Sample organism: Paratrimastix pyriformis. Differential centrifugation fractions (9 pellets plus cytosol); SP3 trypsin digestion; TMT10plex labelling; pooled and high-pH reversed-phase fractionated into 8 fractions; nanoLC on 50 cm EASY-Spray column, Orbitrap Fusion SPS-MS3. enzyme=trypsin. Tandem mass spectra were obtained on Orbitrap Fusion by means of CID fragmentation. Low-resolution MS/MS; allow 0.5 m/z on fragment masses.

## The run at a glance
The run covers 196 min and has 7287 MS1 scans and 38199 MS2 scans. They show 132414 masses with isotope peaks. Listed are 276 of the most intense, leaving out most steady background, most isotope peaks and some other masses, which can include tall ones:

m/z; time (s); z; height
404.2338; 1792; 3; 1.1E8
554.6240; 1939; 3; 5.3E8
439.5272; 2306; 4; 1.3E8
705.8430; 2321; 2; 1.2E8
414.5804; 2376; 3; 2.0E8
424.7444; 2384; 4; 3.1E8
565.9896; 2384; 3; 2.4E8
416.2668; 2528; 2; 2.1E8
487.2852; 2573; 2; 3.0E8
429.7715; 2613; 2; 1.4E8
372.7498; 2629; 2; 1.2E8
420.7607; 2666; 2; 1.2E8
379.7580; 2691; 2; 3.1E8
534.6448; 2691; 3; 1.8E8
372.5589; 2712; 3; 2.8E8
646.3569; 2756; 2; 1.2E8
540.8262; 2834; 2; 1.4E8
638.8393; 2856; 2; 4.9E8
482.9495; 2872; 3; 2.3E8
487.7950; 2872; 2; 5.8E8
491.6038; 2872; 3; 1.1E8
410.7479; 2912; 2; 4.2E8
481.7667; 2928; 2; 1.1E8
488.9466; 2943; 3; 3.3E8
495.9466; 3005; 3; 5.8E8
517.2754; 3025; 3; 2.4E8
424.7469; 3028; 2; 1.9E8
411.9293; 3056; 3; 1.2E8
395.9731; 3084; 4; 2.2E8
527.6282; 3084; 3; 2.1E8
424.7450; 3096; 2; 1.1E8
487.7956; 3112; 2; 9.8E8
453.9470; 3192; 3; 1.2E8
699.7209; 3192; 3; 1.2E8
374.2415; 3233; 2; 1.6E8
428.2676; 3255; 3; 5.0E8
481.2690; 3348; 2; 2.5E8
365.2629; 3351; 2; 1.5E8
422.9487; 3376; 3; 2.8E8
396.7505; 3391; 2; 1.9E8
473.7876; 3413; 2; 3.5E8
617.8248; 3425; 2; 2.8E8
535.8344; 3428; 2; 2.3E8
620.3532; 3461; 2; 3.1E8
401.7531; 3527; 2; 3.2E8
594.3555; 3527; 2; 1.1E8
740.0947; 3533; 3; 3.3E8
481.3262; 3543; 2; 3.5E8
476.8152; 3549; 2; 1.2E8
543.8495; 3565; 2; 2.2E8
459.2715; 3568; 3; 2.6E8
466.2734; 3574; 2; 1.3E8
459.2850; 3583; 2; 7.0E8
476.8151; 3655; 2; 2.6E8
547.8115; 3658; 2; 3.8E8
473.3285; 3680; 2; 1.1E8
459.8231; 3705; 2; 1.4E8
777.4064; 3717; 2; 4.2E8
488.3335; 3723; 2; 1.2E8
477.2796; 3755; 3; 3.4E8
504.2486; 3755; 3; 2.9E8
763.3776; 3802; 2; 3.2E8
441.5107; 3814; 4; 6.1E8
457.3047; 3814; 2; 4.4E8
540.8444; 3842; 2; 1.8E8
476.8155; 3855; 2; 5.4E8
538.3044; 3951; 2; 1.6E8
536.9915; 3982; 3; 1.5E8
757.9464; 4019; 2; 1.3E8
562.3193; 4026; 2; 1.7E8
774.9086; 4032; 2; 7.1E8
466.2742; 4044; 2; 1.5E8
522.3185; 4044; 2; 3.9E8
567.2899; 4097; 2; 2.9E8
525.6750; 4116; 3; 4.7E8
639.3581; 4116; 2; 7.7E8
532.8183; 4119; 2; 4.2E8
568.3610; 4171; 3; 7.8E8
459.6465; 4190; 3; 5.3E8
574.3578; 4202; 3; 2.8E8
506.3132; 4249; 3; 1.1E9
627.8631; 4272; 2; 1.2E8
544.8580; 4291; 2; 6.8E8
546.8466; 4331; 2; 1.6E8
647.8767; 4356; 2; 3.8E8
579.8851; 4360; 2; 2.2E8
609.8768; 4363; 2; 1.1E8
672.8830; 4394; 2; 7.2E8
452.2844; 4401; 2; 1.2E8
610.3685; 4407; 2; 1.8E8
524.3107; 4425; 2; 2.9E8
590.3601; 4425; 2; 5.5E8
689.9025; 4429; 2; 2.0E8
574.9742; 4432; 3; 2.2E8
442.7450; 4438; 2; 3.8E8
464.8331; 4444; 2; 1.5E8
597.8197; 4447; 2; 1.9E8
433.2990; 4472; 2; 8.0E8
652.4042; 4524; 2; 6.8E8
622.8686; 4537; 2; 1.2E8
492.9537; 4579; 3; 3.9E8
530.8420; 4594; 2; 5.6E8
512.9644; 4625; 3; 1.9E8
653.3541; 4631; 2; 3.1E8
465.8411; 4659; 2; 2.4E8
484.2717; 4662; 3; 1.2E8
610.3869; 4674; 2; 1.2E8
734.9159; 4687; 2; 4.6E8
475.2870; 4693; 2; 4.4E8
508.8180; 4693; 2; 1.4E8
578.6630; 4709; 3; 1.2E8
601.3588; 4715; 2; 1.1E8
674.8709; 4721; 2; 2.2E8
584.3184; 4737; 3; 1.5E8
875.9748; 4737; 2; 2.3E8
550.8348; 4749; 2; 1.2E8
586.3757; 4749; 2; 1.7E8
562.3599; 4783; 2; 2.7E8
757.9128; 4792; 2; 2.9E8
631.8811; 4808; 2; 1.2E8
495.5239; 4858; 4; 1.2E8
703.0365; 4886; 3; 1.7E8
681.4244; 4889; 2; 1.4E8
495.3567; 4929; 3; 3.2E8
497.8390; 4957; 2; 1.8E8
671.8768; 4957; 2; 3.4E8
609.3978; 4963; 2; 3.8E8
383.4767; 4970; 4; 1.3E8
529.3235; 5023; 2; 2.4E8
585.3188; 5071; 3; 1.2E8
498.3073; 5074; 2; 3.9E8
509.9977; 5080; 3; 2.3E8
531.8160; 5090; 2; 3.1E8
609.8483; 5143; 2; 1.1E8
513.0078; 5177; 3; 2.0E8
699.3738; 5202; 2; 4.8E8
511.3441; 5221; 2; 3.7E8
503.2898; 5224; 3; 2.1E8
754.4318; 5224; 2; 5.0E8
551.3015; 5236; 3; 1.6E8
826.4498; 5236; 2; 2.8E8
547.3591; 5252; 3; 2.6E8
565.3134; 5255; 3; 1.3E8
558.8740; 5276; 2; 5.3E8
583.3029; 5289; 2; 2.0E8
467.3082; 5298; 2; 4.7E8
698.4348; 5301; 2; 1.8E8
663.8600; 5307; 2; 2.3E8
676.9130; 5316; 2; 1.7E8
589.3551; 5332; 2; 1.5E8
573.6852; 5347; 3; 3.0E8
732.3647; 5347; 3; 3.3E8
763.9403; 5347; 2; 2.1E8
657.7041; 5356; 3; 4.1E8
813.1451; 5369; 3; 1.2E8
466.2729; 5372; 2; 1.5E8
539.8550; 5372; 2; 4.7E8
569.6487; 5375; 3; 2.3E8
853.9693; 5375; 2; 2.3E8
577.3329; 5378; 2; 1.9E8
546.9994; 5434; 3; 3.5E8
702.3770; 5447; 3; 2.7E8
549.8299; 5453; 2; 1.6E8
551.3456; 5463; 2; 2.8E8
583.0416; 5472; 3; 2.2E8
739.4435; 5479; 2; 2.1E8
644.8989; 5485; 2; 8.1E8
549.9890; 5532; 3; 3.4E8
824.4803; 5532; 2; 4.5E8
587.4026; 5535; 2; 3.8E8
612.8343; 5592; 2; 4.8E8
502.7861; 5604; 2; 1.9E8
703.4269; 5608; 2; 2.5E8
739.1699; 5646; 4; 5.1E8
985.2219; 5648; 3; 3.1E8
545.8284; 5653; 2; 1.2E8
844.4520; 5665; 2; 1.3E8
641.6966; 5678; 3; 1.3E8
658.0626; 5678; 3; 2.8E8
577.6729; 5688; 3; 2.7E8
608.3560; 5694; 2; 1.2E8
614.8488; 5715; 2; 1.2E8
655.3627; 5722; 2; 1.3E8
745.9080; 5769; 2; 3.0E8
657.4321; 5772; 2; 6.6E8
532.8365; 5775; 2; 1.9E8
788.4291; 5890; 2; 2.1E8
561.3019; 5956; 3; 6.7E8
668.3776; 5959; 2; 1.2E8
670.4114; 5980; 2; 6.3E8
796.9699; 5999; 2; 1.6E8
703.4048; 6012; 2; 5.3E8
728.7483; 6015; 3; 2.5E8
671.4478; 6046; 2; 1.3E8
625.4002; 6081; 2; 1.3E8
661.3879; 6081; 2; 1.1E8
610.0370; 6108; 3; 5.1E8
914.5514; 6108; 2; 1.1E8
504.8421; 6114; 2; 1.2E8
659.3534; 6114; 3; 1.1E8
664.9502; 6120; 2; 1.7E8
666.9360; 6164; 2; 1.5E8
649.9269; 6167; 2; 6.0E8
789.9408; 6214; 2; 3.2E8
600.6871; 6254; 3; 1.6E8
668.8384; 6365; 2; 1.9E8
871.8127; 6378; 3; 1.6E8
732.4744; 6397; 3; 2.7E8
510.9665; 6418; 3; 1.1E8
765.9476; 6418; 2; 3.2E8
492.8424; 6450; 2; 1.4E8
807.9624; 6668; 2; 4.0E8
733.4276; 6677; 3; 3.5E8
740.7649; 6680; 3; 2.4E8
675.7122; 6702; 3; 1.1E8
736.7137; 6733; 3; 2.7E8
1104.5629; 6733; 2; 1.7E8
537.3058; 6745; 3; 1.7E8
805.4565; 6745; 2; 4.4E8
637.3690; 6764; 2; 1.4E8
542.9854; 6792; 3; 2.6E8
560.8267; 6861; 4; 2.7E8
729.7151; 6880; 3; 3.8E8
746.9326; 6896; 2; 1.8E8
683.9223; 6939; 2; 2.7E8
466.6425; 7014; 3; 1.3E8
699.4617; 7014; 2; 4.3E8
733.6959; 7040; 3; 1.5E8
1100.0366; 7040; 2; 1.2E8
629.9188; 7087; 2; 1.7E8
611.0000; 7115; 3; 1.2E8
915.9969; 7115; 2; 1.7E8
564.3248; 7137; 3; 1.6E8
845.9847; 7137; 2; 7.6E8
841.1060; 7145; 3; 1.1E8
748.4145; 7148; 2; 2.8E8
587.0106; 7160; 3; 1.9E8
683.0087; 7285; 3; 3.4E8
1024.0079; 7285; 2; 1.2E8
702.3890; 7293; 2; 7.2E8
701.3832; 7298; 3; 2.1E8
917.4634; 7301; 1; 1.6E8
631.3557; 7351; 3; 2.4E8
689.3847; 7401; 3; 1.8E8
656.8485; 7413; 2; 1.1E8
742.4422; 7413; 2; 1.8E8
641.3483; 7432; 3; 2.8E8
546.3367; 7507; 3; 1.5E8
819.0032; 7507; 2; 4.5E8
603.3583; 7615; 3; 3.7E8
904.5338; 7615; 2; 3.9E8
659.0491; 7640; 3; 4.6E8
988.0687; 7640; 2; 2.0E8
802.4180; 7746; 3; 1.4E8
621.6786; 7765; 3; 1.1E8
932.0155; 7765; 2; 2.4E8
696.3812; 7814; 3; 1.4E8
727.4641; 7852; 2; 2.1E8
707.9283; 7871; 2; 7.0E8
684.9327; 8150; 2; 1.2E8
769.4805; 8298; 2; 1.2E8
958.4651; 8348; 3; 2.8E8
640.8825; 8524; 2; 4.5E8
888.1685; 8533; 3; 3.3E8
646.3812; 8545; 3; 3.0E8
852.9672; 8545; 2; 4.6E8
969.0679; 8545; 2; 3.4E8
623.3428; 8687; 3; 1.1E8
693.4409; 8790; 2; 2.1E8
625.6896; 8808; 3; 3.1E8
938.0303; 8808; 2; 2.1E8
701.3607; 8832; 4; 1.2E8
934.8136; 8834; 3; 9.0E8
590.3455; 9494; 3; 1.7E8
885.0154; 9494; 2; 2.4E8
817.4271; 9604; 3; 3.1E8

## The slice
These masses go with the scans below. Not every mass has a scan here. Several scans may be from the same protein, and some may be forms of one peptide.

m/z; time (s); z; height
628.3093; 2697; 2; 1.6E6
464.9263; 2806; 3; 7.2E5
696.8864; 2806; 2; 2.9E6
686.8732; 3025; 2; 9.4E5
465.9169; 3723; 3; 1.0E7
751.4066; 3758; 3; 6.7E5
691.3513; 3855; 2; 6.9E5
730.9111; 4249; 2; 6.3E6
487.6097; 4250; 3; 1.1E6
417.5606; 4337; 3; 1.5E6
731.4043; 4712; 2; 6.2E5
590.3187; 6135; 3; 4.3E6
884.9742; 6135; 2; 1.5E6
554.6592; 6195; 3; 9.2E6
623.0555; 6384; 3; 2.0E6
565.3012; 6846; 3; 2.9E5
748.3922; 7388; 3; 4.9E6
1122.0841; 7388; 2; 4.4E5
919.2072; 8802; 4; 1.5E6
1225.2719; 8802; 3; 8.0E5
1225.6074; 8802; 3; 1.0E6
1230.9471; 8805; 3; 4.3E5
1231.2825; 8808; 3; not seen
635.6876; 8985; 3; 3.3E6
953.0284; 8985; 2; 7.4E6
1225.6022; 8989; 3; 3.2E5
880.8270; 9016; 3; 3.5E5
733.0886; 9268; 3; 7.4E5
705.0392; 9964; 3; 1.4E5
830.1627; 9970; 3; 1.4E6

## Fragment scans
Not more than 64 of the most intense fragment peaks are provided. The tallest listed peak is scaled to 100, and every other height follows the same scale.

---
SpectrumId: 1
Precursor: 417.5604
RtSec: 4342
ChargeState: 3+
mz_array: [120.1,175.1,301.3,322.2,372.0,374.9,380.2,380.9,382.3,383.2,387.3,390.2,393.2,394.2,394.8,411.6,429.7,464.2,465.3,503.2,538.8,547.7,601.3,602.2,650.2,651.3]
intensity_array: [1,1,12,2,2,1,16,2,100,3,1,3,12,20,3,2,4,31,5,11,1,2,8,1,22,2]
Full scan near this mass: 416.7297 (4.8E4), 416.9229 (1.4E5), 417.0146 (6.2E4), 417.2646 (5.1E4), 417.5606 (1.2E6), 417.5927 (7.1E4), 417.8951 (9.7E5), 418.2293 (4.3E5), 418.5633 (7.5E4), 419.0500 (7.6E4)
Candidate: [TMT6plex]-C[Carbamidomethyl]LFHAAFR
Confidence: high, 99%
Identified fragments:
- 120.1: Imm-F
- 175.1: y1
- 301.3: y5²⁺
- 390.2: b1
- 393.2: y3
- 394.2: b4²⁺
- 429.7: b5²⁺
- 464.2: y4
- 503.2: b2
- 601.3: y5
- 602.2: y5 13C
- 650.2: b3
- 651.3: b3 13C

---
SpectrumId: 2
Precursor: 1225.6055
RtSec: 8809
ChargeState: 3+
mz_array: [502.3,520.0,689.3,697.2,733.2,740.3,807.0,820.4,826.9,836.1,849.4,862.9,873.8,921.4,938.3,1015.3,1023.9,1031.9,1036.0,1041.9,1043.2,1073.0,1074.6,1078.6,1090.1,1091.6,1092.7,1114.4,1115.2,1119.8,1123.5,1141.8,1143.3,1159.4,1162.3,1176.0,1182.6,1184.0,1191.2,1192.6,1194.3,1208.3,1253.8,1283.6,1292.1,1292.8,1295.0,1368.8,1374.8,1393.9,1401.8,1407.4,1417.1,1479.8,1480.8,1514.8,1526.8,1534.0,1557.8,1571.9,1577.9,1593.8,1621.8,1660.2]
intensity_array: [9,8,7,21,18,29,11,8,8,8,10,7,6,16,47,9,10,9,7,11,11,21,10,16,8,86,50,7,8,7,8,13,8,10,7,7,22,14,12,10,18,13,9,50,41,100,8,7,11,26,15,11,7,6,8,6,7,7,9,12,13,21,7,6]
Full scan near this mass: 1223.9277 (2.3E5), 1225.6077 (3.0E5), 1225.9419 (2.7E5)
Candidate: [TMT6plex]-YLLNGAMVPWSGAYDNVNSPIC[Carbamidomethyl]TSQDASGK[TMT6plex] selected as M+1
Confidence: low, 45%
Could also be: [TMT6plex]-YLLN[Deamidated]GAMVPWSGAYDNVNSPIC[Carbamidomethyl]TSQDASGK[TMT6plex] (very low, 35%); [TMT6plex]-YLLNGAMVPWSGAYDN[Deamidated]VNSPIC[Carbamidomethyl]TSQDASGK[TMT6plex] (very low, 5%); anything else (very low, 15%)
Identified fragments for the first candidate:
- 502.3: y3-H2O
- 689.3: y5-NH3
- 740.3: y12²⁺
- 921.4: y7
- 1043.2: y17²⁺
- 1074.6: b8-NH3
- 1078.6: y18²⁺
- 1091.6: b8
- 1092.7: b8 13C
- 1141.8: b19²⁺ or y20-H2O²⁺
- 1182.6: y9
- 1292.1: y22²⁺
- 1374.8: b10
- 1407.4: y24²⁺
- 1479.8: y12
- 1571.9: b13-H2O
- 1577.9: b27²⁺
- 1593.8: y13

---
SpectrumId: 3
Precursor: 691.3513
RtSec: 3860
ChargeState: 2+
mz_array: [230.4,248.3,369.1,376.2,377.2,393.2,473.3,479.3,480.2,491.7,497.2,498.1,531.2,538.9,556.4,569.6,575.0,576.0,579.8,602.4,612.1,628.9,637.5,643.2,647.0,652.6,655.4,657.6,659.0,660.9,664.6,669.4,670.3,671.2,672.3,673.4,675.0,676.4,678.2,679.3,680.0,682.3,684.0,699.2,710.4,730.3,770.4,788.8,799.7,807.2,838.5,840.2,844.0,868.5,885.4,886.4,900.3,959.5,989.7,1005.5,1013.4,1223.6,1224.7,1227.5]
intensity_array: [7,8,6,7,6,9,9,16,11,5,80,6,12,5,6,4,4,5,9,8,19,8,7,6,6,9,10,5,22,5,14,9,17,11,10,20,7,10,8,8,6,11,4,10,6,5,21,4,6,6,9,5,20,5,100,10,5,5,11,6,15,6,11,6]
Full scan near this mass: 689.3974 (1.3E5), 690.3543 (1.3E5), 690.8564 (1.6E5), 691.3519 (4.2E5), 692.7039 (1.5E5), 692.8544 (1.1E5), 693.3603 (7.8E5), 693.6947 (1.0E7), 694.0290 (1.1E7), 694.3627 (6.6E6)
Candidate: [TMT6plex]-YYVN[Deamidated]DQPPR
Confidence: high, 99%
Identified fragments:
- 369.1: y3
- 393.2: b1
- 497.2: y4
- 498.1: y4 13C
- 556.4: b2
- 612.1: y5
- 637.5: b3-H2O
- 655.4: b3
- 682.3: p-H2O²⁺
- 710.4: y6-NH3
- 770.4: b4
- 868.5: b5-NH3
- 885.4: b5
- 886.4: b5 13C
- 989.7: y8
- 1013.4: b6

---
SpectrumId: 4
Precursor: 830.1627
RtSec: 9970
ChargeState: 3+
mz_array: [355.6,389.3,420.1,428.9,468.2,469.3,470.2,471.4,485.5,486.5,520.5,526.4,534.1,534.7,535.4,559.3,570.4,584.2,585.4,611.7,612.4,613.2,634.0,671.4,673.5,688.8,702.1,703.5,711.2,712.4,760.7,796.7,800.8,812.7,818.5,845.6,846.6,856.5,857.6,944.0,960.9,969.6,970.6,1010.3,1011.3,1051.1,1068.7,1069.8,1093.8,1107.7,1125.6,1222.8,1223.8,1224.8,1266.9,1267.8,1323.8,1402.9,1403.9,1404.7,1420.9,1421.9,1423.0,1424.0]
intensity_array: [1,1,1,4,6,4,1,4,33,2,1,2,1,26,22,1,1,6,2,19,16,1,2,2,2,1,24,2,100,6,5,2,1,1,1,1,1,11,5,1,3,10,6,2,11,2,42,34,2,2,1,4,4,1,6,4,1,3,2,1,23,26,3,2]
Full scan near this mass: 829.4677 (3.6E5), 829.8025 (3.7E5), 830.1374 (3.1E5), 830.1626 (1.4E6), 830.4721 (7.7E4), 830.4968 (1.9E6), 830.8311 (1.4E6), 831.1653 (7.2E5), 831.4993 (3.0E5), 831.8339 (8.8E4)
Candidate: [TMT6plex]-LQLSGQLVPTPPLDIQGLLTR
Confidence: high, 99%
Identified fragments:
- 471.4: b2
- 485.5: b7²⁺
- 534.7: b8²⁺
- 611.7: y11²⁺
- 671.4: b4
- 673.5: b11-H2O²⁺
- 702.1: y13-H2O²⁺
- 711.2: y13²⁺
- 760.7: y14²⁺
- 856.5: b6
- 857.6: b6 13C
- 969.6: b7
- 970.6: b7 13C
- 1068.7: b8
- 1069.8: b8 13C
- 1125.6: y10
- 1222.8: y11
- 1266.9: b10
- 1267.8: b10 13C
- 1323.8: y12
- 1402.9: y13-H2O
- 1420.9: y13

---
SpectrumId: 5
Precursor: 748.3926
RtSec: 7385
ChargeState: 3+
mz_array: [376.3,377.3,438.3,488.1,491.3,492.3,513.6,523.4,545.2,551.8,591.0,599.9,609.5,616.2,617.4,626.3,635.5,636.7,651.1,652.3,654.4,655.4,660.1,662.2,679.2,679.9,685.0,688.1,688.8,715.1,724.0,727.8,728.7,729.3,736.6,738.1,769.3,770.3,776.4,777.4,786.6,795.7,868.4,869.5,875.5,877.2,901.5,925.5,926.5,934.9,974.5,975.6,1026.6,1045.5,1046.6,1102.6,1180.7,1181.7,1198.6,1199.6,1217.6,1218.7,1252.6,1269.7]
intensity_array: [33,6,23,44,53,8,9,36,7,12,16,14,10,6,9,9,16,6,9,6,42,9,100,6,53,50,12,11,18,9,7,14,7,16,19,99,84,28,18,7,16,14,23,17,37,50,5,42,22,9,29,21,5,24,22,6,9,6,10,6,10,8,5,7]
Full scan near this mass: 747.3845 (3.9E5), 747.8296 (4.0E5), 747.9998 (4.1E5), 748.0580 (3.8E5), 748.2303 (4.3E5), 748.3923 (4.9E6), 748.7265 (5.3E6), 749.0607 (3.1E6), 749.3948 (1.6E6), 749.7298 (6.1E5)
Candidate: [TMT6plex]-VDAFNVVAGDTGVDYDK[TMT6plex]
Confidence: high, 99%
Identified fragments:
- 376.3: y1
- 377.3: y1 13C
- 438.3: b6²⁺
- 491.3: y2
- 492.3: y2 13C
- 523.4: b8²⁺
- 551.8: b9²⁺
- 591.0: y9-H2O²⁺
- 599.9: y9²⁺
- 609.5: b10²⁺
- 626.3: y10-H2O²⁺
- 635.5: y10²⁺
- 651.1: b11-H2O²⁺
- 654.4: y3
- 655.4: y3 13C
- 660.1: b11²⁺
- 662.2: b4
- 685.0: y11²⁺
- 688.8: b12²⁺
- 738.1: b13²⁺
- 769.3: y4
- 770.3: y4 13C
- 776.4: b5
- 777.4: b5 13C
- 786.6: b14-H2O²⁺
- 868.4: y5
- 875.5: b6
- 877.2: b15²⁺
- 925.5: y6
- 926.5: y6 13C
- 934.9: b16²⁺
- 974.5: b7
- 975.6: b7 13C
- 1026.6: y7
- 1045.5: b8
- 1102.6: b9
- 1198.6: y9
- 1217.6: b10
- 1218.7: b10 13C
- 1252.6: y10-NH3
- 1269.7: y10

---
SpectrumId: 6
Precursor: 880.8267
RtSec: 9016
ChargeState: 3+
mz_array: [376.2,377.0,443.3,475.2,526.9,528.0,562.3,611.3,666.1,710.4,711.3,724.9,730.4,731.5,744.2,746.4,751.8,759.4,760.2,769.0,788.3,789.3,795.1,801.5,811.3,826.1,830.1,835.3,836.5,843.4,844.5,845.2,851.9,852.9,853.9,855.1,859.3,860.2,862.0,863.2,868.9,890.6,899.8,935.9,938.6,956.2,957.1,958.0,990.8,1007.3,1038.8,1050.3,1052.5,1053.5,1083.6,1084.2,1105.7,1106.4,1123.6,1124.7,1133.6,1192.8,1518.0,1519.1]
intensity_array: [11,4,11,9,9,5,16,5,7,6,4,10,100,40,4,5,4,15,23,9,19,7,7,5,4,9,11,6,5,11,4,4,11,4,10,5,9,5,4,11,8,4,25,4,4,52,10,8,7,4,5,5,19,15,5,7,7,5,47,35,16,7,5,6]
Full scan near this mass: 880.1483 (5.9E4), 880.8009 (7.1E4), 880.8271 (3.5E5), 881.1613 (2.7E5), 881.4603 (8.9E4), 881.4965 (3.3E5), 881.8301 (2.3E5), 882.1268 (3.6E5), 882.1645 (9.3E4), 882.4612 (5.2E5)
Candidate: [TMT6plex]-AAAPAVDQVAPDLSDFLPSAVK[TMT6plex]
Confidence: high, 99%
Identified fragments:
- 376.2: y1
- 443.3: b3
- 475.2: y2
- 526.9: b9²⁺
- 562.3: b10²⁺
- 611.3: b5
- 710.4: b6
- 724.9: b13²⁺
- 730.4: y5
- 731.5: y5 13C
- 759.4: y12²⁺ or b14-H2O²⁺
- 795.1: y13²⁺
- 826.1: b15²⁺
- 843.4: y6
- 890.6: b16-H2O²⁺
- 956.2: b17²⁺
- 1052.5: b9
- 1053.5: b9 13C
- 1083.6: b20²⁺
- 1105.7: y8
- 1123.6: b10
- 1124.7: b10 13C
- 1133.6: b21²⁺
- 1192.8: y9

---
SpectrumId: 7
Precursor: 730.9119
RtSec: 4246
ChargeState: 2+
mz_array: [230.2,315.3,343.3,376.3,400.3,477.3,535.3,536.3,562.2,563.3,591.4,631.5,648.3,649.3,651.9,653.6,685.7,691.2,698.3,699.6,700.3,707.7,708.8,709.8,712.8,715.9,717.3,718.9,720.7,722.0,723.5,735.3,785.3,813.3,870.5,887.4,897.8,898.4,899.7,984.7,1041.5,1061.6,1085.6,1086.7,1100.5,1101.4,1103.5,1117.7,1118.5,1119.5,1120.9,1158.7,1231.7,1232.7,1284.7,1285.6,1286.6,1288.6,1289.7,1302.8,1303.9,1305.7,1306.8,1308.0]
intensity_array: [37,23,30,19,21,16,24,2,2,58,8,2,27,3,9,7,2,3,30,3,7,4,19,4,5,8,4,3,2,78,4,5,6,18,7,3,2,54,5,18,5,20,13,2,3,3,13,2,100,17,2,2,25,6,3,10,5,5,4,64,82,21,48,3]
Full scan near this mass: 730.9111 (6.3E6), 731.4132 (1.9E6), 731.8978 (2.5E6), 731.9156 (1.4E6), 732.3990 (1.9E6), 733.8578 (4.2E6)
Candidate: [TMT6plex]-IGYYSGNTK[TMT6plex]
Confidence: high, 99%
Identified fragments:
- 315.3: a1
- 343.3: b1
- 376.3: y1
- 400.3: b2
- 477.3: y2
- 535.3: a3
- 563.3: b3
- 591.4: y3
- 648.3: y4
- 649.3: y4 13C
- 722.0: p-H2O²⁺
- 735.3: y5
- 813.3: b5
- 870.5: b6
- 898.4: y6
- 1061.6: y7
- 1085.6: b8
- 1086.7: b8 13C
- 1100.5: y8-H2O
- 1101.4: y8-NH3
- 1118.5: y8
- 1119.5: y8 13C

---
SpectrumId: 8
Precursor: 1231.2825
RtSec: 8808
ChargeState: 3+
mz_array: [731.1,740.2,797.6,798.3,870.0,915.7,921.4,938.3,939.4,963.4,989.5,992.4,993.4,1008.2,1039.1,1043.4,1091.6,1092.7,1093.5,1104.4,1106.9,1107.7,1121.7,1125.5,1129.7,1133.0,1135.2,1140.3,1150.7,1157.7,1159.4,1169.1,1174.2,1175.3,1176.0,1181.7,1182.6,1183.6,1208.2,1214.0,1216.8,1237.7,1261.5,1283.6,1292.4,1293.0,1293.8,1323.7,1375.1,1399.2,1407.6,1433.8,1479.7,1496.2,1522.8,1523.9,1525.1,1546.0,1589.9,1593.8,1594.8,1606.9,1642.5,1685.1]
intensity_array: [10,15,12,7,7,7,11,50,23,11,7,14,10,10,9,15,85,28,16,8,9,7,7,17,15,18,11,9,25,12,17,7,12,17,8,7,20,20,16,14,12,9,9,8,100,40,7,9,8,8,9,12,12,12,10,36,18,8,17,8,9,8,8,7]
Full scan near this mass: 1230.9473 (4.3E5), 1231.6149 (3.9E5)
Candidate: no reliable match

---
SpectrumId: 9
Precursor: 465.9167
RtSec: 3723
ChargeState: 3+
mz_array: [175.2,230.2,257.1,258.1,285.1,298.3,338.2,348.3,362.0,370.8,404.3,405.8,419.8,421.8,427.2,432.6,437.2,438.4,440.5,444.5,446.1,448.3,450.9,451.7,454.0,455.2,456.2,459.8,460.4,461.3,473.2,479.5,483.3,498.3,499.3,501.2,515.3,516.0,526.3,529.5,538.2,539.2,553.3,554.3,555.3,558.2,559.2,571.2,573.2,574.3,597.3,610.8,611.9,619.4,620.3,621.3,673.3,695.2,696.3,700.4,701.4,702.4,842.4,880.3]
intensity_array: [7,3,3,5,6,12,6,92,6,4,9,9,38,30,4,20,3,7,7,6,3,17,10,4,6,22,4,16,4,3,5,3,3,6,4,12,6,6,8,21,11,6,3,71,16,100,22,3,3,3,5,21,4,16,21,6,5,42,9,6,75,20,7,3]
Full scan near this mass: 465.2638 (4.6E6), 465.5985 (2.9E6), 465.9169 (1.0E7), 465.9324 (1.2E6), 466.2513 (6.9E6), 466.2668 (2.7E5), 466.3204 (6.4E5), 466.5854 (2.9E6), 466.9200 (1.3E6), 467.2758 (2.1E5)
Candidate: [TMT6plex]-GPAVFHGYYR
Confidence: high, 99%
Identified fragments:
- 175.2: y1
- 338.2: y2
- 348.3: y5²⁺
- 419.8: b6²⁺
- 421.8: y6²⁺
- 427.2: a3
- 437.2: b3-H2O
- 448.3: b7²⁺
- 455.2: b3
- 456.2: b3 13C
- 501.2: y3
- 529.5: b8²⁺
- 554.3: b4
- 558.2: y4
- 559.2: y4 13C
- 695.2: y5
- 696.3: y5 13C
- 701.4: b5
- 702.4: b5 13C
- 842.4: y6

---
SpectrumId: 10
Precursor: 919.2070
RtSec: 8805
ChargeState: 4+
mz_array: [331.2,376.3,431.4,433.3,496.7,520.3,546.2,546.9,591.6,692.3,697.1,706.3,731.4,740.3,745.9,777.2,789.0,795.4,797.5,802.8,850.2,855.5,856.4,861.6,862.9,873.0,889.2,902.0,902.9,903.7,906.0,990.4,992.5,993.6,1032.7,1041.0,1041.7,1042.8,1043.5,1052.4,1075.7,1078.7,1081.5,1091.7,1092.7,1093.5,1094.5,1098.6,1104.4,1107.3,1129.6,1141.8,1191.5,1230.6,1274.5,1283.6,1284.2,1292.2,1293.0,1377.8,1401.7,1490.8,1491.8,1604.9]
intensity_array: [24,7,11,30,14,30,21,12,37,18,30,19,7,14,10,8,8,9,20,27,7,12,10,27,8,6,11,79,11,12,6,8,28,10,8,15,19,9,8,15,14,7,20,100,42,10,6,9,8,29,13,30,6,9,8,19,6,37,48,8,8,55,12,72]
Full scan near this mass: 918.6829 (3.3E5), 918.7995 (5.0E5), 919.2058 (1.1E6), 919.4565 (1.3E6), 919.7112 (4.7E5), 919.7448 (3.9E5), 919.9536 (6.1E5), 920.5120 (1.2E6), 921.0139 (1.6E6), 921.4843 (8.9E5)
Candidate: [TMT6plex]-YLLNGAMVPWSGAYDNVNSPIC[Carbamidomethyl]TSQDASGK[TMT6plex]
Confidence: high, 99%
Identified fragments:
- 376.3: y1
- 433.3: y2
- 520.3: y3
- 591.6: y4 or a3
- 697.1: y11²⁺
- 706.3: y5
- 740.3: y12²⁺
- 797.5: y13²⁺
- 861.6: b6
- 992.5: b7
- 993.6: b7 13C
- 1041.0: b17²⁺
- 1078.7: y18²⁺
- 1091.7: b8
- 1092.7: b8 13C
- 1107.3: y19²⁺
- 1141.8: b19²⁺ or y20-H2O²⁺
- 1292.2: y22²⁺
- 1490.8: a12

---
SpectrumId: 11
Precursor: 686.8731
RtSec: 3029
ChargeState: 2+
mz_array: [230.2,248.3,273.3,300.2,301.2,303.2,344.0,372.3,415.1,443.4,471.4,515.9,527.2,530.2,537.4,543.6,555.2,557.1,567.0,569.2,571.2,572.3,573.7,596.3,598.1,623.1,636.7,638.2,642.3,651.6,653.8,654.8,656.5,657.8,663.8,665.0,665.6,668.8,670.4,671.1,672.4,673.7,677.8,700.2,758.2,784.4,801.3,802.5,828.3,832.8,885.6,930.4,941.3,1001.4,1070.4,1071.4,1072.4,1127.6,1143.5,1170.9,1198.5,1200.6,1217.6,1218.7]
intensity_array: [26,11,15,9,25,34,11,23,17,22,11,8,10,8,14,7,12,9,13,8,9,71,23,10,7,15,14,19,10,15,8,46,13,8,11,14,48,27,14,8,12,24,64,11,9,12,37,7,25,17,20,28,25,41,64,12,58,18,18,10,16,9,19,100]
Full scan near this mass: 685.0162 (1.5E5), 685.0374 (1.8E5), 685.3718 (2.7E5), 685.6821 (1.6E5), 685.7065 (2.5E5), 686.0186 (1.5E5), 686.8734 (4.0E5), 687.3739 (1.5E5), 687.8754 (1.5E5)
Candidate: [TMT6plex]-AAAEQQLEGAR
Confidence: high, 99%
Identified fragments:
- 273.3: a1 or y5²⁺
- 301.2: b1
- 303.2: y3
- 372.3: b2
- 415.1: a3 or y4-NH3
- 443.4: b3
- 572.3: b4
- 677.8: p-H2O²⁺
- 700.2: b5
- 784.4: y7-NH3
- 801.3: y7
- 802.5: y7 13C
- 828.3: b6
- 930.4: y8
- 941.3: b7
- 1001.4: y9
- 1070.4: b8
- 1071.4: b8 13C
- 1072.4: y10
- 1127.6: b9
- 1198.5: b10

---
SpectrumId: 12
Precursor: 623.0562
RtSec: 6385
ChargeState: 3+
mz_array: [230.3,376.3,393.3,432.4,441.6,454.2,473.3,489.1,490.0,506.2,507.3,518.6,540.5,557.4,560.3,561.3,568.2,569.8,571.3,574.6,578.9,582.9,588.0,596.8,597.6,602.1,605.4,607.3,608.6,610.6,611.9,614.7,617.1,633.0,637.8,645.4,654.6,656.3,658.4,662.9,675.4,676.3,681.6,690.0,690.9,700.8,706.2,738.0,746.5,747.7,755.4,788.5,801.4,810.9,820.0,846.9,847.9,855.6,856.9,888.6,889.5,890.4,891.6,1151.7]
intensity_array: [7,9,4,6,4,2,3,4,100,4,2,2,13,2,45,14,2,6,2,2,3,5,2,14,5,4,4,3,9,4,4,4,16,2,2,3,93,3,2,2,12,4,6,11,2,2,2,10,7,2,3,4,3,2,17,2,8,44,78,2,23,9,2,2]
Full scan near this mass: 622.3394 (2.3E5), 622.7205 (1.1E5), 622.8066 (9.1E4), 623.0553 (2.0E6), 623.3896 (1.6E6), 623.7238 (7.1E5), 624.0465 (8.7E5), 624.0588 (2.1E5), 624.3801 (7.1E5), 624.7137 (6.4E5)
Candidate: [TMT6plex]-YIK[TMT6plex]DTLDALK[TMT6plex]
Confidence: high, 99%
Identified fragments:
- 376.3: y1
- 393.3: b1
- 432.4: b3²⁺
- 490.0: b4²⁺
- 506.2: b2
- 540.5: b5²⁺
- 560.3: y3
- 561.3: y3 13C
- 596.8: b6²⁺
- 617.1: p-H2O³⁺
- 654.6: b7²⁺
- 658.4: y4-NH3
- 675.4: y4
- 676.3: y4 13C
- 690.0: b8²⁺
- 746.5: b9²⁺
- 788.5: y5
- 889.5: y6
- 890.4: y6 13C

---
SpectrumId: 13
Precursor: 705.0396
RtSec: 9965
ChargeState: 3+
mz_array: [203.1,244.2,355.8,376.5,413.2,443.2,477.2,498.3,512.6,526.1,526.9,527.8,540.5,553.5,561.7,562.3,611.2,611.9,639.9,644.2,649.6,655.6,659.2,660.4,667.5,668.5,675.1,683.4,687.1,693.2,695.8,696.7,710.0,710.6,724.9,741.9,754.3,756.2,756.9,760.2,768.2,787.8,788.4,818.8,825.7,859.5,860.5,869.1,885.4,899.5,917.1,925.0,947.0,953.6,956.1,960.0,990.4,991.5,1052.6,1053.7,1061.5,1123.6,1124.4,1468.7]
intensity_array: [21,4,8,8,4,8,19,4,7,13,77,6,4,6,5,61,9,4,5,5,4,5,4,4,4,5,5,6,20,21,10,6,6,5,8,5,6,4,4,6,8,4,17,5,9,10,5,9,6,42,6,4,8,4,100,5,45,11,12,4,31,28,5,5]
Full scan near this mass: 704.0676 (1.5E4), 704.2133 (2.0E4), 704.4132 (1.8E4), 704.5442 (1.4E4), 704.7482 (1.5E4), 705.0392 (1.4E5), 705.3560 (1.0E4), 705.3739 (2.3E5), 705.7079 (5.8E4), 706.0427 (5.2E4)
Compared with scan 6, this peptide measures about 527.36 Da lighter. Shared peaks include that scan's b3, b9, b9²⁺, b10, b10²⁺, b13²⁺ and b17²⁺. Shifted by that mass: that scan's y5 to 203.1 (y2 here).
Candidate: [TMT6plex]-AAAPAVDQVAPDLSDFLPS
Confidence: high, 99%
Identified fragments:
- 203.1: y2
- 355.8: b6²⁺
- 443.2: b3
- 477.2: b8²⁺
- 526.9: b9²⁺
- 540.5: b4
- 562.3: b10²⁺
- 611.2: b5 or b11²⁺
- 668.5: b12²⁺
- 724.9: b13²⁺
- 899.5: b16²⁺
- 947.0: b17-H2O²⁺
- 953.6: b8
- 956.1: b17²⁺
- 990.4: y9
- 991.5: y9 13C
- 1052.6: b9
- 1053.7: b9 13C
- 1061.5: y10
- 1123.6: b10

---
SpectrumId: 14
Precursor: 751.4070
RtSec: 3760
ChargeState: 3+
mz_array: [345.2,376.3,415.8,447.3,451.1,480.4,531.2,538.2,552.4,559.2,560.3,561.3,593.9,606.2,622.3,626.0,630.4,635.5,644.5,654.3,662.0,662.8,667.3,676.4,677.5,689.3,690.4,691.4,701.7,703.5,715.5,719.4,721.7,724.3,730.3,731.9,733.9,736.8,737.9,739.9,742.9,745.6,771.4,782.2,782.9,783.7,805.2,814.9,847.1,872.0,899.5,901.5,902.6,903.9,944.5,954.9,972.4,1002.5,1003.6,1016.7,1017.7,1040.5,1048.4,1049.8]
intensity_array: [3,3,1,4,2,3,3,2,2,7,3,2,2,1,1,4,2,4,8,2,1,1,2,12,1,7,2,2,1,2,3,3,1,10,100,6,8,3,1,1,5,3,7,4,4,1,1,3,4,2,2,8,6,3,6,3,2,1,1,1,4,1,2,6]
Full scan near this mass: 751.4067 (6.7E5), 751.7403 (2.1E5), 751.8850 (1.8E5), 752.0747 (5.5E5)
Candidate: [TMT6plex]-DK[TMT6plex]QEGSM[Oxidation]TPDELAK[TMT6plex]
Confidence: high, 99%
Identified fragments:
- 345.2: b1
- 376.3: y1
- 447.3: y2
- 626.0: b7²⁺
- 676.4: b8²⁺
- 689.3: y4
- 690.4: y4 13C
- 901.5: y6

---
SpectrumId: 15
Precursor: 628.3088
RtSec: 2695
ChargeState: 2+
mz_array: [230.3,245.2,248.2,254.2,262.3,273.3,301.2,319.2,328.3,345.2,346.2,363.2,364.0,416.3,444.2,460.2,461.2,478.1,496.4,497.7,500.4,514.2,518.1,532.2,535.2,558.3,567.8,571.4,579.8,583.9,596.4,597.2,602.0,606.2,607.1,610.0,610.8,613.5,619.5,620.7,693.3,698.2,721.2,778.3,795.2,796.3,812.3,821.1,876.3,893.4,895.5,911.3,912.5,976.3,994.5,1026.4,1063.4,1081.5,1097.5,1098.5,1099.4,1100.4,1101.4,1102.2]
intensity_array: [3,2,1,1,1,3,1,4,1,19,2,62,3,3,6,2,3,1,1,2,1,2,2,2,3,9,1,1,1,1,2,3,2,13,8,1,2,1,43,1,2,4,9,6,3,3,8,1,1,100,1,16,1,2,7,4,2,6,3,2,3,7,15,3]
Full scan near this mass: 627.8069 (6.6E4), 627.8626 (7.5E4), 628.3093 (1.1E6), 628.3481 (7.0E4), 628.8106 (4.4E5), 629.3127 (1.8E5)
Candidate: [TMT6plex]-DVNYGDTSR
Confidence: high, 99%
Identified fragments:
- 345.2: b1
- 363.2: y3
- 364.0: y3 13C
- 416.3: a2
- 444.2: b2
- 460.2: y4-H2O
- 461.2: y4-NH3
- 518.1: y5-NH3
- 535.2: y5
- 558.3: b3
- 619.5: p-H2O²⁺
- 693.3: a4
- 698.2: y6
- 721.2: b4
- 778.3: b5
- 795.2: y7-NH3
- 812.3: y7
- 893.4: b6
- 911.3: y8
- 912.5: y8 13C
- 994.5: b7
- 1081.5: b8

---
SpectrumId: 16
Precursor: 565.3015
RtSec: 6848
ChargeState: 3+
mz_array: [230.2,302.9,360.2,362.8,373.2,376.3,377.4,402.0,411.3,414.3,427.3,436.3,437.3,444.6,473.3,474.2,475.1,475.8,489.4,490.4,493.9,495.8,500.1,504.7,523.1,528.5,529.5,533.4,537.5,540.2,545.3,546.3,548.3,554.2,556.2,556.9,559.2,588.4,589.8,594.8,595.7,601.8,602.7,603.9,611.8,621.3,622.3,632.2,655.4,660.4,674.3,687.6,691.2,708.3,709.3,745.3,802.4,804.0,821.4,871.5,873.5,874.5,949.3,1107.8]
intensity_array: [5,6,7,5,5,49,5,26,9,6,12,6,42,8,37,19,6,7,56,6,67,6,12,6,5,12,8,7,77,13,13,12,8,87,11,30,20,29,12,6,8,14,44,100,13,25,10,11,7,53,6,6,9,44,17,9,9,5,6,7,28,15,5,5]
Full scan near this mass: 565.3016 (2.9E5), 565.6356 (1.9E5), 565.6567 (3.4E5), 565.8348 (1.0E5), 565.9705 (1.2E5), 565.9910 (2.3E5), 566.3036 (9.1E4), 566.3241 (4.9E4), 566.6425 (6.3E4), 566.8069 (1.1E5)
Candidate: [TMT6plex]-EC[Carbamidomethyl]ILGALSFNGQR
Confidence: high, 99%
Identified fragments:
- 360.2: y3
- 411.3: y7²⁺
- 437.3: b6²⁺
- 493.9: b7²⁺
- 528.5: b8-H2O²⁺
- 537.5: b8²⁺
- 559.2: p-H2O³⁺
- 588.4: y11²⁺
- 601.8: b9-H2O²⁺
- 621.3: y5
- 622.3: y5 13C
- 632.2: b3
- 708.3: y6
- 709.3: y6 13C
- 745.3: b4
- 802.4: b5
- 821.4: y7
- 873.5: b6
- 874.5: b6 13C
- 949.3: y9

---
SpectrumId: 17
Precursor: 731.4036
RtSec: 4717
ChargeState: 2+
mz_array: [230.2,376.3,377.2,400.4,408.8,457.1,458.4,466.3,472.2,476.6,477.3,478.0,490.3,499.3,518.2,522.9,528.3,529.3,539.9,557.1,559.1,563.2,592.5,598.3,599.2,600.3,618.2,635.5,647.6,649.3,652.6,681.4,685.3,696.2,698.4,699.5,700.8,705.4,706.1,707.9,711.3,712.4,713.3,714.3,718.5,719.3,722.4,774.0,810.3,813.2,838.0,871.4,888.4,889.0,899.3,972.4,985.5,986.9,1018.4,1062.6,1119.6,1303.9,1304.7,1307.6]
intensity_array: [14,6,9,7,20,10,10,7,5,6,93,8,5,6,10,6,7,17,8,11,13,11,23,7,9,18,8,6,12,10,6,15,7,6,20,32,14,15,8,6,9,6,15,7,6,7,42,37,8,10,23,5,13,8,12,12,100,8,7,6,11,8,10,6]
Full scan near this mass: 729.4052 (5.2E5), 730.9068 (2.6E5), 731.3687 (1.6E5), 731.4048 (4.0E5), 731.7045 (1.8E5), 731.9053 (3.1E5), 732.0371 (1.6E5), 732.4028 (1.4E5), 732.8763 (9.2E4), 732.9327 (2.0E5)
Relative to scan 7, the neutral mass is about 0.98 Da heavier. Shared peaks include scan 7's b2, b3, b5, y1 and y2.
Candidate: [TMT6plex]-IGYYSGN[Deamidated]TK[TMT6plex]
Confidence: high, 99%
Identified fragments:
- 376.3: y1
- 400.4: b2
- 477.3: y2
- 563.2: b3
- 592.5: y3
- 649.3: y4
- 698.4: a4
- 718.5: y5-H2O
- 719.3: y5-NH3
- 722.4: p-H2O²⁺
- 813.2: b5
- 899.3: y6
- 985.5: b7
- 1062.6: y7
- 1119.6: y8

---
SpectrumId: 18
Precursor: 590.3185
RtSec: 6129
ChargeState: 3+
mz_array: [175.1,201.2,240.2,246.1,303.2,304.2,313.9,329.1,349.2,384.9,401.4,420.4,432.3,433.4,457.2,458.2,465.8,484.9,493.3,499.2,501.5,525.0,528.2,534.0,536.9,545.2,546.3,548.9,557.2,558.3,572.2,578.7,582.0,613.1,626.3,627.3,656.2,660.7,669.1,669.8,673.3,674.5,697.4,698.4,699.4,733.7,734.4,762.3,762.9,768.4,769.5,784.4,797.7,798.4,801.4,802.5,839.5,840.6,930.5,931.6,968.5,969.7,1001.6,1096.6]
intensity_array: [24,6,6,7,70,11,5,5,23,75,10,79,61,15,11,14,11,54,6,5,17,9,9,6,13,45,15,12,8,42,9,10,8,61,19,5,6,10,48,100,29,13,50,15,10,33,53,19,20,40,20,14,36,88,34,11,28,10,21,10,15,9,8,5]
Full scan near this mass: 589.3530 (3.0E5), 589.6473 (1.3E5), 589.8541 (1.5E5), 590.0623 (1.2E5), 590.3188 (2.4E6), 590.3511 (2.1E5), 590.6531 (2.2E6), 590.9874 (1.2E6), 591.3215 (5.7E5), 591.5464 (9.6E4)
Against scan 11, this peptide measures about 396.20 Da heavier. Recurring here: scan 11's y3, y7, y8 and y9. Moved by the same mass: scan 11's b1 to 697.4 (b5 here), b2 to 768.4 (b6 here), b3 to 839.5 (b7 here), b4 to 968.5 (b8 here), b5 to 1096.6 (b9 here).
Candidate: [TMT6plex]-LDPAAAAEQQLEGAR
Confidence: high, 99%
Identified fragments:
- 175.1: y1
- 246.1: y2
- 303.2: y3
- 313.9: b4²⁺
- 349.2: b5²⁺
- 384.9: b6²⁺
- 401.4: y7²⁺
- 420.4: b7²⁺
- 432.3: y4
- 433.4: y4 13C
- 458.2: b2
- 465.8: y8²⁺
- 484.9: b8²⁺
- 501.5: y9²⁺
- 536.9: y10²⁺
- 545.2: y5
- 546.3: y5 13C
- 548.9: b9²⁺
- 572.2: y11²⁺
- 613.1: b10²⁺
- 626.3: b4
- 627.3: b4 13C
- 669.8: b11²⁺
- 673.3: y6
- 674.5: y6 13C
- 697.4: b5
- 698.4: b5 13C
- 734.4: b12²⁺
- 762.9: b13²⁺
- 768.4: b6
- 769.5: b6 13C
- 784.4: y7-NH3
- 797.7: b14²⁺
- 801.4: y7
- 802.5: y7 13C
- 839.5: b7
- 840.6: b7 13C
- 930.5: y8
- 931.6: y8 13C
- 968.5: b8
- 969.7: b8 13C
- 1001.6: y9
- 1096.6: b9

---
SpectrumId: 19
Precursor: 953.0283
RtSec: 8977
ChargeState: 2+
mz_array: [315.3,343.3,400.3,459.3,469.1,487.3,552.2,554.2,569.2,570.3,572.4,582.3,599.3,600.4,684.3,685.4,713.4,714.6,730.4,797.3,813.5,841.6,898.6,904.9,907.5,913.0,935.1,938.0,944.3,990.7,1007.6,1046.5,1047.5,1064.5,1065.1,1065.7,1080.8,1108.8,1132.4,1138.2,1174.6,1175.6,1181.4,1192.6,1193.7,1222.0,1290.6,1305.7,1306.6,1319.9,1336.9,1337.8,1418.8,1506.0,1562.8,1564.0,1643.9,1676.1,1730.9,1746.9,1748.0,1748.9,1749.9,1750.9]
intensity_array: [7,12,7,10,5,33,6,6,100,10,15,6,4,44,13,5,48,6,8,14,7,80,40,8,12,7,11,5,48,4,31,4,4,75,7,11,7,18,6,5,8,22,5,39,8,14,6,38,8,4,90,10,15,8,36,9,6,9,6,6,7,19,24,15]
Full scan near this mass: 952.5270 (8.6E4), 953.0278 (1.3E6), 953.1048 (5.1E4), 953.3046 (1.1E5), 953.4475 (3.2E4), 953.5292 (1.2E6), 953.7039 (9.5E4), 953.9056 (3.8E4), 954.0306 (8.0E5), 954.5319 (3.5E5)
Candidate: [TMT6plex]-LGSLLQGPILDC[Carbamidomethyl]FSR
Confidence: high, 99%
Identified fragments:
- 315.3: a1
- 343.3: b1
- 400.3: b2
- 459.3: a3
- 487.3: b3
- 552.2: y4-NH3
- 569.2: y4
- 570.3: y4 13C
- 572.4: a4
- 582.3: b4-H2O
- 600.4: b4
- 684.3: y5
- 713.4: b5
- 714.6: b5 13C
- 797.3: y6
- 813.5: a6
- 841.6: b6
- 898.6: b7
- 944.3: p-H2O²⁺
- 1007.6: y8
- 1046.5: y9-H2O
- 1047.5: y9-NH3
- 1064.5: y9
- 1108.8: b9
- 1174.6: y10-H2O
- 1175.6: y10-NH3
- 1192.6: y10
- 1193.7: y10 13C
- 1222.0: b10
- 1305.7: y11
- 1306.6: y11 13C
- 1319.9: b11-NH3
- 1336.9: b11
- 1337.8: b11 13C
- 1418.8: y12
- 1562.8: y14
- 1564.0: y14 13C
- 1643.9: b13
- 1730.9: b14

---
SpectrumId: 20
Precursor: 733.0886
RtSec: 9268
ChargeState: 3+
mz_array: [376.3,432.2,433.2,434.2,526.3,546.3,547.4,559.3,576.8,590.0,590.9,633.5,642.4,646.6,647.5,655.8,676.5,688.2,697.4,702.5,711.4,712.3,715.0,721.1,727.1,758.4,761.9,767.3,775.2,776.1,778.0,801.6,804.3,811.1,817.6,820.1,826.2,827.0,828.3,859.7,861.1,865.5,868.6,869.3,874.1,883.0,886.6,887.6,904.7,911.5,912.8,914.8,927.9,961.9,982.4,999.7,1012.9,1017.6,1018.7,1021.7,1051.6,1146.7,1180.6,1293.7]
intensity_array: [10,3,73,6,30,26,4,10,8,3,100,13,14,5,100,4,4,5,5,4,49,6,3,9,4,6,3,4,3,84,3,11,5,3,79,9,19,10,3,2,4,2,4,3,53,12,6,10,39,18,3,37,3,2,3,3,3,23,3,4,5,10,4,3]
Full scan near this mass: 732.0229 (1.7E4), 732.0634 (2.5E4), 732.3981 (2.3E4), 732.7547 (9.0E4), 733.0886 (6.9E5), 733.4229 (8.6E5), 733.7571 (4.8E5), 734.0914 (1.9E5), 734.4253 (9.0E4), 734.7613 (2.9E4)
Candidate: [TMT6plex]-ITDELLHEIQETIGK[TMT6plex]
Confidence: high, 99%
Identified fragments:
- 376.3: y1
- 433.2: y2
- 434.2: y2 13C
- 526.3: b7²⁺
- 546.3: y3
- 547.4: y3 13C
- 559.3: b3
- 590.9: b8²⁺
- 633.5: y9-H2O²⁺
- 642.4: y9²⁺
- 647.5: y4
- 688.2: b4
- 711.4: b10²⁺
- 758.4: y5-H2O
- 776.1: b11²⁺
- 801.6: b5
- 817.6: b12-H2O²⁺
- 820.1: y12²⁺
- 826.2: b12²⁺
- 874.1: b13-H2O²⁺
- 883.0: b13²⁺
- 887.6: y6-NH3
- 904.7: y6
- 911.5: b14²⁺
- 914.8: b6
- 1017.6: y7
- 1018.7: y7 13C
- 1051.6: b7
- 1146.7: y8
- 1180.6: b8
- 1293.7: b9

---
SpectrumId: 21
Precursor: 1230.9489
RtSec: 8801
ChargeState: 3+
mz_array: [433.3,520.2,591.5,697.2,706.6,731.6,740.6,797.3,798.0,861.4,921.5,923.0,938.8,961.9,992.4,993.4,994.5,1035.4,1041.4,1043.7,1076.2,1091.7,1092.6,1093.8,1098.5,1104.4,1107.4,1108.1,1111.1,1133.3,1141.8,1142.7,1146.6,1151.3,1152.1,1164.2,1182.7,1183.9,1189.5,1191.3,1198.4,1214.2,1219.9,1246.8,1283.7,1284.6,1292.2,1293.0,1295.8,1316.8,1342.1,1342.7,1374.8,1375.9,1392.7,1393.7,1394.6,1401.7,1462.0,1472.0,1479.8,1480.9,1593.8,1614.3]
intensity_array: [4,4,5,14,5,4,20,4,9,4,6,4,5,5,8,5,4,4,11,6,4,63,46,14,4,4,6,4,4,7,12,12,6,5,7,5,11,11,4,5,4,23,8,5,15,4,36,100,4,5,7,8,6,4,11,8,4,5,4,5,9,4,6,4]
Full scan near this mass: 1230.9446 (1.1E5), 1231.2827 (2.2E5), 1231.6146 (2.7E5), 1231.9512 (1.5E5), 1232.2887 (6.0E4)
Candidate: [TMT6plex]-YLLNGAM[Oxidation]VPWSGAYDNVNSPIC[Carbamidomethyl]TSQDASGK[TMT6plex] selected as M+1
Confidence: medium, 65%
Could also be: [TMT6plex]-YLLNGAM[Oxidation]VPWSGAYDN[Deamidated]VNSPIC[Carbamidomethyl]TSQDASGK[TMT6plex] (very low, 15%); anything else (very low, 20%)
Either deamidation, or the instrument picked a heavier isotope.
Identified fragments for the first candidate:
- 433.3: y2
- 697.2: y11²⁺
- 706.6: y5
- 740.6: y12²⁺
- 861.4: b6
- 921.5: y7
- 1141.8: y20-H2O²⁺
- 1182.7: y9
- 1292.2: y22²⁺
- 1295.8: y10
- 1392.7: y11
- 1393.7: y11 13C
- 1479.8: y12
- 1480.9: y12 13C
- 1593.8: y13

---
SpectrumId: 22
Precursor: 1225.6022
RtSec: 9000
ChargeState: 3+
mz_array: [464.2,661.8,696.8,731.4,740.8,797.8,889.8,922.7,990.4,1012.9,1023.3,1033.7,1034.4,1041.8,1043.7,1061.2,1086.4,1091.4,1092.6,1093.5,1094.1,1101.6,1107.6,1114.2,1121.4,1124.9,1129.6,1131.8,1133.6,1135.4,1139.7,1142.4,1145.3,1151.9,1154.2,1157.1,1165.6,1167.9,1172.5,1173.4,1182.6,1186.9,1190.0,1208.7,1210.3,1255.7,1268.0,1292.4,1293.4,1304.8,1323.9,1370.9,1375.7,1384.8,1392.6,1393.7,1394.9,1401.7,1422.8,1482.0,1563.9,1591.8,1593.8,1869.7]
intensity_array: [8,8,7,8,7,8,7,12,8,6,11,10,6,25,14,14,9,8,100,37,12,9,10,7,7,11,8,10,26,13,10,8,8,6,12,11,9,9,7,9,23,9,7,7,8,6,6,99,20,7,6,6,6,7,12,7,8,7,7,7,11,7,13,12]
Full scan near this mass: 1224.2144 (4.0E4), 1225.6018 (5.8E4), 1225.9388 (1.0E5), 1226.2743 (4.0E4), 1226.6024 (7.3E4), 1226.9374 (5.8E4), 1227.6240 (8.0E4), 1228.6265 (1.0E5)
Candidate: [TMT6plex]-YLLN[Deamidated]GAMVPWSGAYDNVNSPIC[Carbamidomethyl]TSQDASGK[TMT6plex]
Confidence: low, 45%
Could also be: anything else (low, 55%)
Identified fragments:
- 696.8: y11²⁺
- 1041.8: b17²⁺
- 1092.6: b8
- 1093.5: b8 13C
- 1165.6: y9-NH3
- 1182.6: y9
- 1292.4: y22²⁺
- 1392.6: y11
- 1393.7: y11 13C
- 1593.8: y13

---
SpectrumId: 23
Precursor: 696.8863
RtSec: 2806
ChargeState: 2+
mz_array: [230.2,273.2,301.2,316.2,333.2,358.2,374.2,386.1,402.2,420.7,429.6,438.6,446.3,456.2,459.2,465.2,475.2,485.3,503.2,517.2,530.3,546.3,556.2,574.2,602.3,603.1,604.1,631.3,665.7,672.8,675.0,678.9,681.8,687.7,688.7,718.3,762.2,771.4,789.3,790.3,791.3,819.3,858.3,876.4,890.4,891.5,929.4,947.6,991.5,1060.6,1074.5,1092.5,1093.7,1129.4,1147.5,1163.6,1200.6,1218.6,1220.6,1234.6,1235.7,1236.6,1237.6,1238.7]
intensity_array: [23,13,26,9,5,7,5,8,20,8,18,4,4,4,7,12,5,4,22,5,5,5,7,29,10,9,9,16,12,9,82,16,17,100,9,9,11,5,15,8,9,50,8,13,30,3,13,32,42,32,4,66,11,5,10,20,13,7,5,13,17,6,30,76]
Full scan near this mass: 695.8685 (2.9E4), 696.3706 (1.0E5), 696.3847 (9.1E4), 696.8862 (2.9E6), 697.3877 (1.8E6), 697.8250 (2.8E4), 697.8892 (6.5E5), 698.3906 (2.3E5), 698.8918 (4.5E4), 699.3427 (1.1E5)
Candidate: [TMT6plex]-ATTAGSASAISAR
Confidence: high, 99%
Identified fragments:
- 273.2: a1
- 301.2: b1
- 316.2: y3-NH3
- 333.2: y3
- 374.2: a2
- 402.2: b2
- 446.3: y4
- 475.2: a3
- 485.3: b3-H2O
- 503.2: b3
- 517.2: y5
- 546.3: a4
- 556.2: b4-H2O
- 574.2: b4
- 604.1: y6
- 631.3: b5
- 675.0: y7
- 687.7: p-H2O²⁺
- 718.3: b6
- 762.2: y8
- 771.4: b7-H2O
- 789.3: b7
- 790.3: b7 13C
- 819.3: y9
- 858.3: b8-H2O
- 876.4: b8
- 890.4: y10
- 891.5: y10 13C
- 929.4: b9-H2O
- 947.6: b9
- 991.5: y11
- 1060.6: b10
- 1074.5: y12-H2O
- 1092.5: y12
- 1093.7: y12 13C
- 1129.4: b11-H2O
- 1147.5: b11
- 1200.6: b12-H2O
- 1218.6: b12

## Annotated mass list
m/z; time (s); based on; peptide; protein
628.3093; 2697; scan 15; [TMT6plex]-DVNYGDTSR; Small-subunit processome (A0ABQ8UCZ9)
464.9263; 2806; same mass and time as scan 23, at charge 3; [TMT6plex]-ATTAGSASAISAR; Small-subunit processome (A0ABQ8UCZ9)
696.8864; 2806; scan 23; [TMT6plex]-ATTAGSASAISAR; Small-subunit processome (A0ABQ8UCZ9)
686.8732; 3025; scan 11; [TMT6plex]-AAAEQQLEGAR; Small-subunit processome (A0ABQ8UCZ9)
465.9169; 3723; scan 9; [TMT6plex]-GPAVFHGYYR; Long chain acyl-CoA synthetase 7 (A0ABQ8UL13)
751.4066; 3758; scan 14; [TMT6plex]-DK[TMT6plex]QEGSM[Oxidation]TPDELAK[TMT6plex]; Small-subunit processome (A0ABQ8UCZ9)
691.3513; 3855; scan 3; [TMT6plex]-YYVN[Deamidated]DQPPR; Long chain acyl-CoA synthetase 7 (A0ABQ8UL13)
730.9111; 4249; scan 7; [TMT6plex]-IGYYSGNTK[TMT6plex]; Long chain acyl-CoA synthetase 7 (A0ABQ8UL13)
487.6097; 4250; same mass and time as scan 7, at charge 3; [TMT6plex]-IGYYSGNTK[TMT6plex]; Long chain acyl-CoA synthetase 7 (A0ABQ8UL13)
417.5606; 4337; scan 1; [TMT6plex]-C[Carbamidomethyl]LFHAAFR; Long chain acyl-CoA synthetase 7 (A0ABQ8UL13)
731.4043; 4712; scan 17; [TMT6plex]-IGYYSGN[Deamidated]TK[TMT6plex]; Long chain acyl-CoA synthetase 7 (A0ABQ8UL13)
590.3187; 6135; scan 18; [TMT6plex]-LDPAAAAEQQLEGAR; Small-subunit processome (A0ABQ8UCZ9)
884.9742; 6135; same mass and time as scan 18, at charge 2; [TMT6plex]-LDPAAAAEQQLEGAR; Small-subunit processome (A0ABQ8UCZ9)
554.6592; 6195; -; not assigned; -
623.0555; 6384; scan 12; [TMT6plex]-YIK[TMT6plex]DTLDALK[TMT6plex]; Succinate-semialdehyde dehydrogenase, mitochondrial (A0ABQ8UMG2)
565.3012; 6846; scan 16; [TMT6plex]-EC[Carbamidomethyl]ILGALSFNGQR; Succinate-semialdehyde dehydrogenase, mitochondrial (A0ABQ8UMG2)
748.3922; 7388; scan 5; [TMT6plex]-VDAFNVVAGDTGVDYDK[TMT6plex]; tryptophan--tRNA ligase (A0ABQ8UH60)
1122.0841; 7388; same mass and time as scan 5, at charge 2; [TMT6plex]-VDAFNVVAGDTGVDYDK[TMT6plex]; tryptophan--tRNA ligase (A0ABQ8UH60)
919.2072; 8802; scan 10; [TMT6plex]-YLLNGAMVPWSGAYDNVNSPIC[Carbamidomethyl]TSQDASGK[TMT6plex]; Succinate-semialdehyde dehydrogenase, mitochondrial (A0ABQ8UMG2)
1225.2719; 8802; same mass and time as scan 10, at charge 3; [TMT6plex]-YLLNGAMVPWSGAYDNVNSPIC[Carbamidomethyl]TSQDASGK[TMT6plex]; Succinate-semialdehyde dehydrogenase, mitochondrial (A0ABQ8UMG2)
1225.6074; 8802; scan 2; [TMT6plex]-YLLNGAMVPWSGAYDNVNSPIC[Carbamidomethyl]TSQDASGK[TMT6plex] selected as M+1 (modification uncertain); Succinate-semialdehyde dehydrogenase, mitochondrial (A0ABQ8UMG2)
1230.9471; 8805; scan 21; [TMT6plex]-YLLNGAM[Oxidation]VPWSGAYDNVNSPIC[Carbamidomethyl]TSQDASGK[TMT6plex] selected as M+1 (uncertain); Succinate-semialdehyde dehydrogenase, mitochondrial (A0ABQ8UMG2), if the peptide is right
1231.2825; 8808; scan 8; not assigned; -
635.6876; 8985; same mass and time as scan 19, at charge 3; [TMT6plex]-LGSLLQGPILDC[Carbamidomethyl]FSR; Succinate-semialdehyde dehydrogenase, mitochondrial (A0ABQ8UMG2)
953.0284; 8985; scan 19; [TMT6plex]-LGSLLQGPILDC[Carbamidomethyl]FSR; Succinate-semialdehyde dehydrogenase, mitochondrial (A0ABQ8UMG2)
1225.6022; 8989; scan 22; [TMT6plex]-YLLN[Deamidated]GAMVPWSGAYDNVNSPIC[Carbamidomethyl]TSQDASGK[TMT6plex] (only a guess); Succinate-semialdehyde dehydrogenase, mitochondrial (A0ABQ8UMG2), if the peptide is right
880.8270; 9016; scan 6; [TMT6plex]-AAAPAVDQVAPDLSDFLPSAVK[TMT6plex]; Small-subunit processome (A0ABQ8UCZ9)
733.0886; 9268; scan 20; [TMT6plex]-ITDELLHEIQETIGK[TMT6plex]; tryptophan--tRNA ligase (A0ABQ8UH60)
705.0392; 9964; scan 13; [TMT6plex]-AAAPAVDQVAPDLSDFLPS; Small-subunit processome (A0ABQ8UCZ9)
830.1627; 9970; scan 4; [TMT6plex]-LQLSGQLVPTPPLDIQGLLTR; tryptophan--tRNA ligase (A0ABQ8UH60)

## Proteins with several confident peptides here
- Scans 1, 3, 7, 9 and 17: 4 peptides of Long chain acyl-CoA synthetase 7 (PAPYR_5786, A0ABQ8UL13). These scans cover residues 321-329, 370-377, 485-493 and 500-509 of its 722 residues.
- Scans 2, 10, 12, 16 and 19: 4 peptides of Succinate-semialdehyde dehydrogenase, mitochondrial (PAPYR_4398, A0ABQ8UMG2). These scans cover residues 48-77, 163-172, 233-247 and 323-335 of its 559 residues. Scans 21 and 22 may belong here too.
- Scans 4, 5 and 20: 3 peptides of tryptophan--tRNA ligase (PAPYR_5765, A0ABQ8UH60). These scans cover residues 6-22, 32-46 and 365-385 of its 2800 residues.
- Scans 6, 11, 13, 14, 15, 18 and 23: 7 peptides of Small-subunit processome (PAPYR_8964, A0ABQ8UCZ9). These scans cover residues 50-58, 183-211, 419-431 and 446-467 of its 742 residues.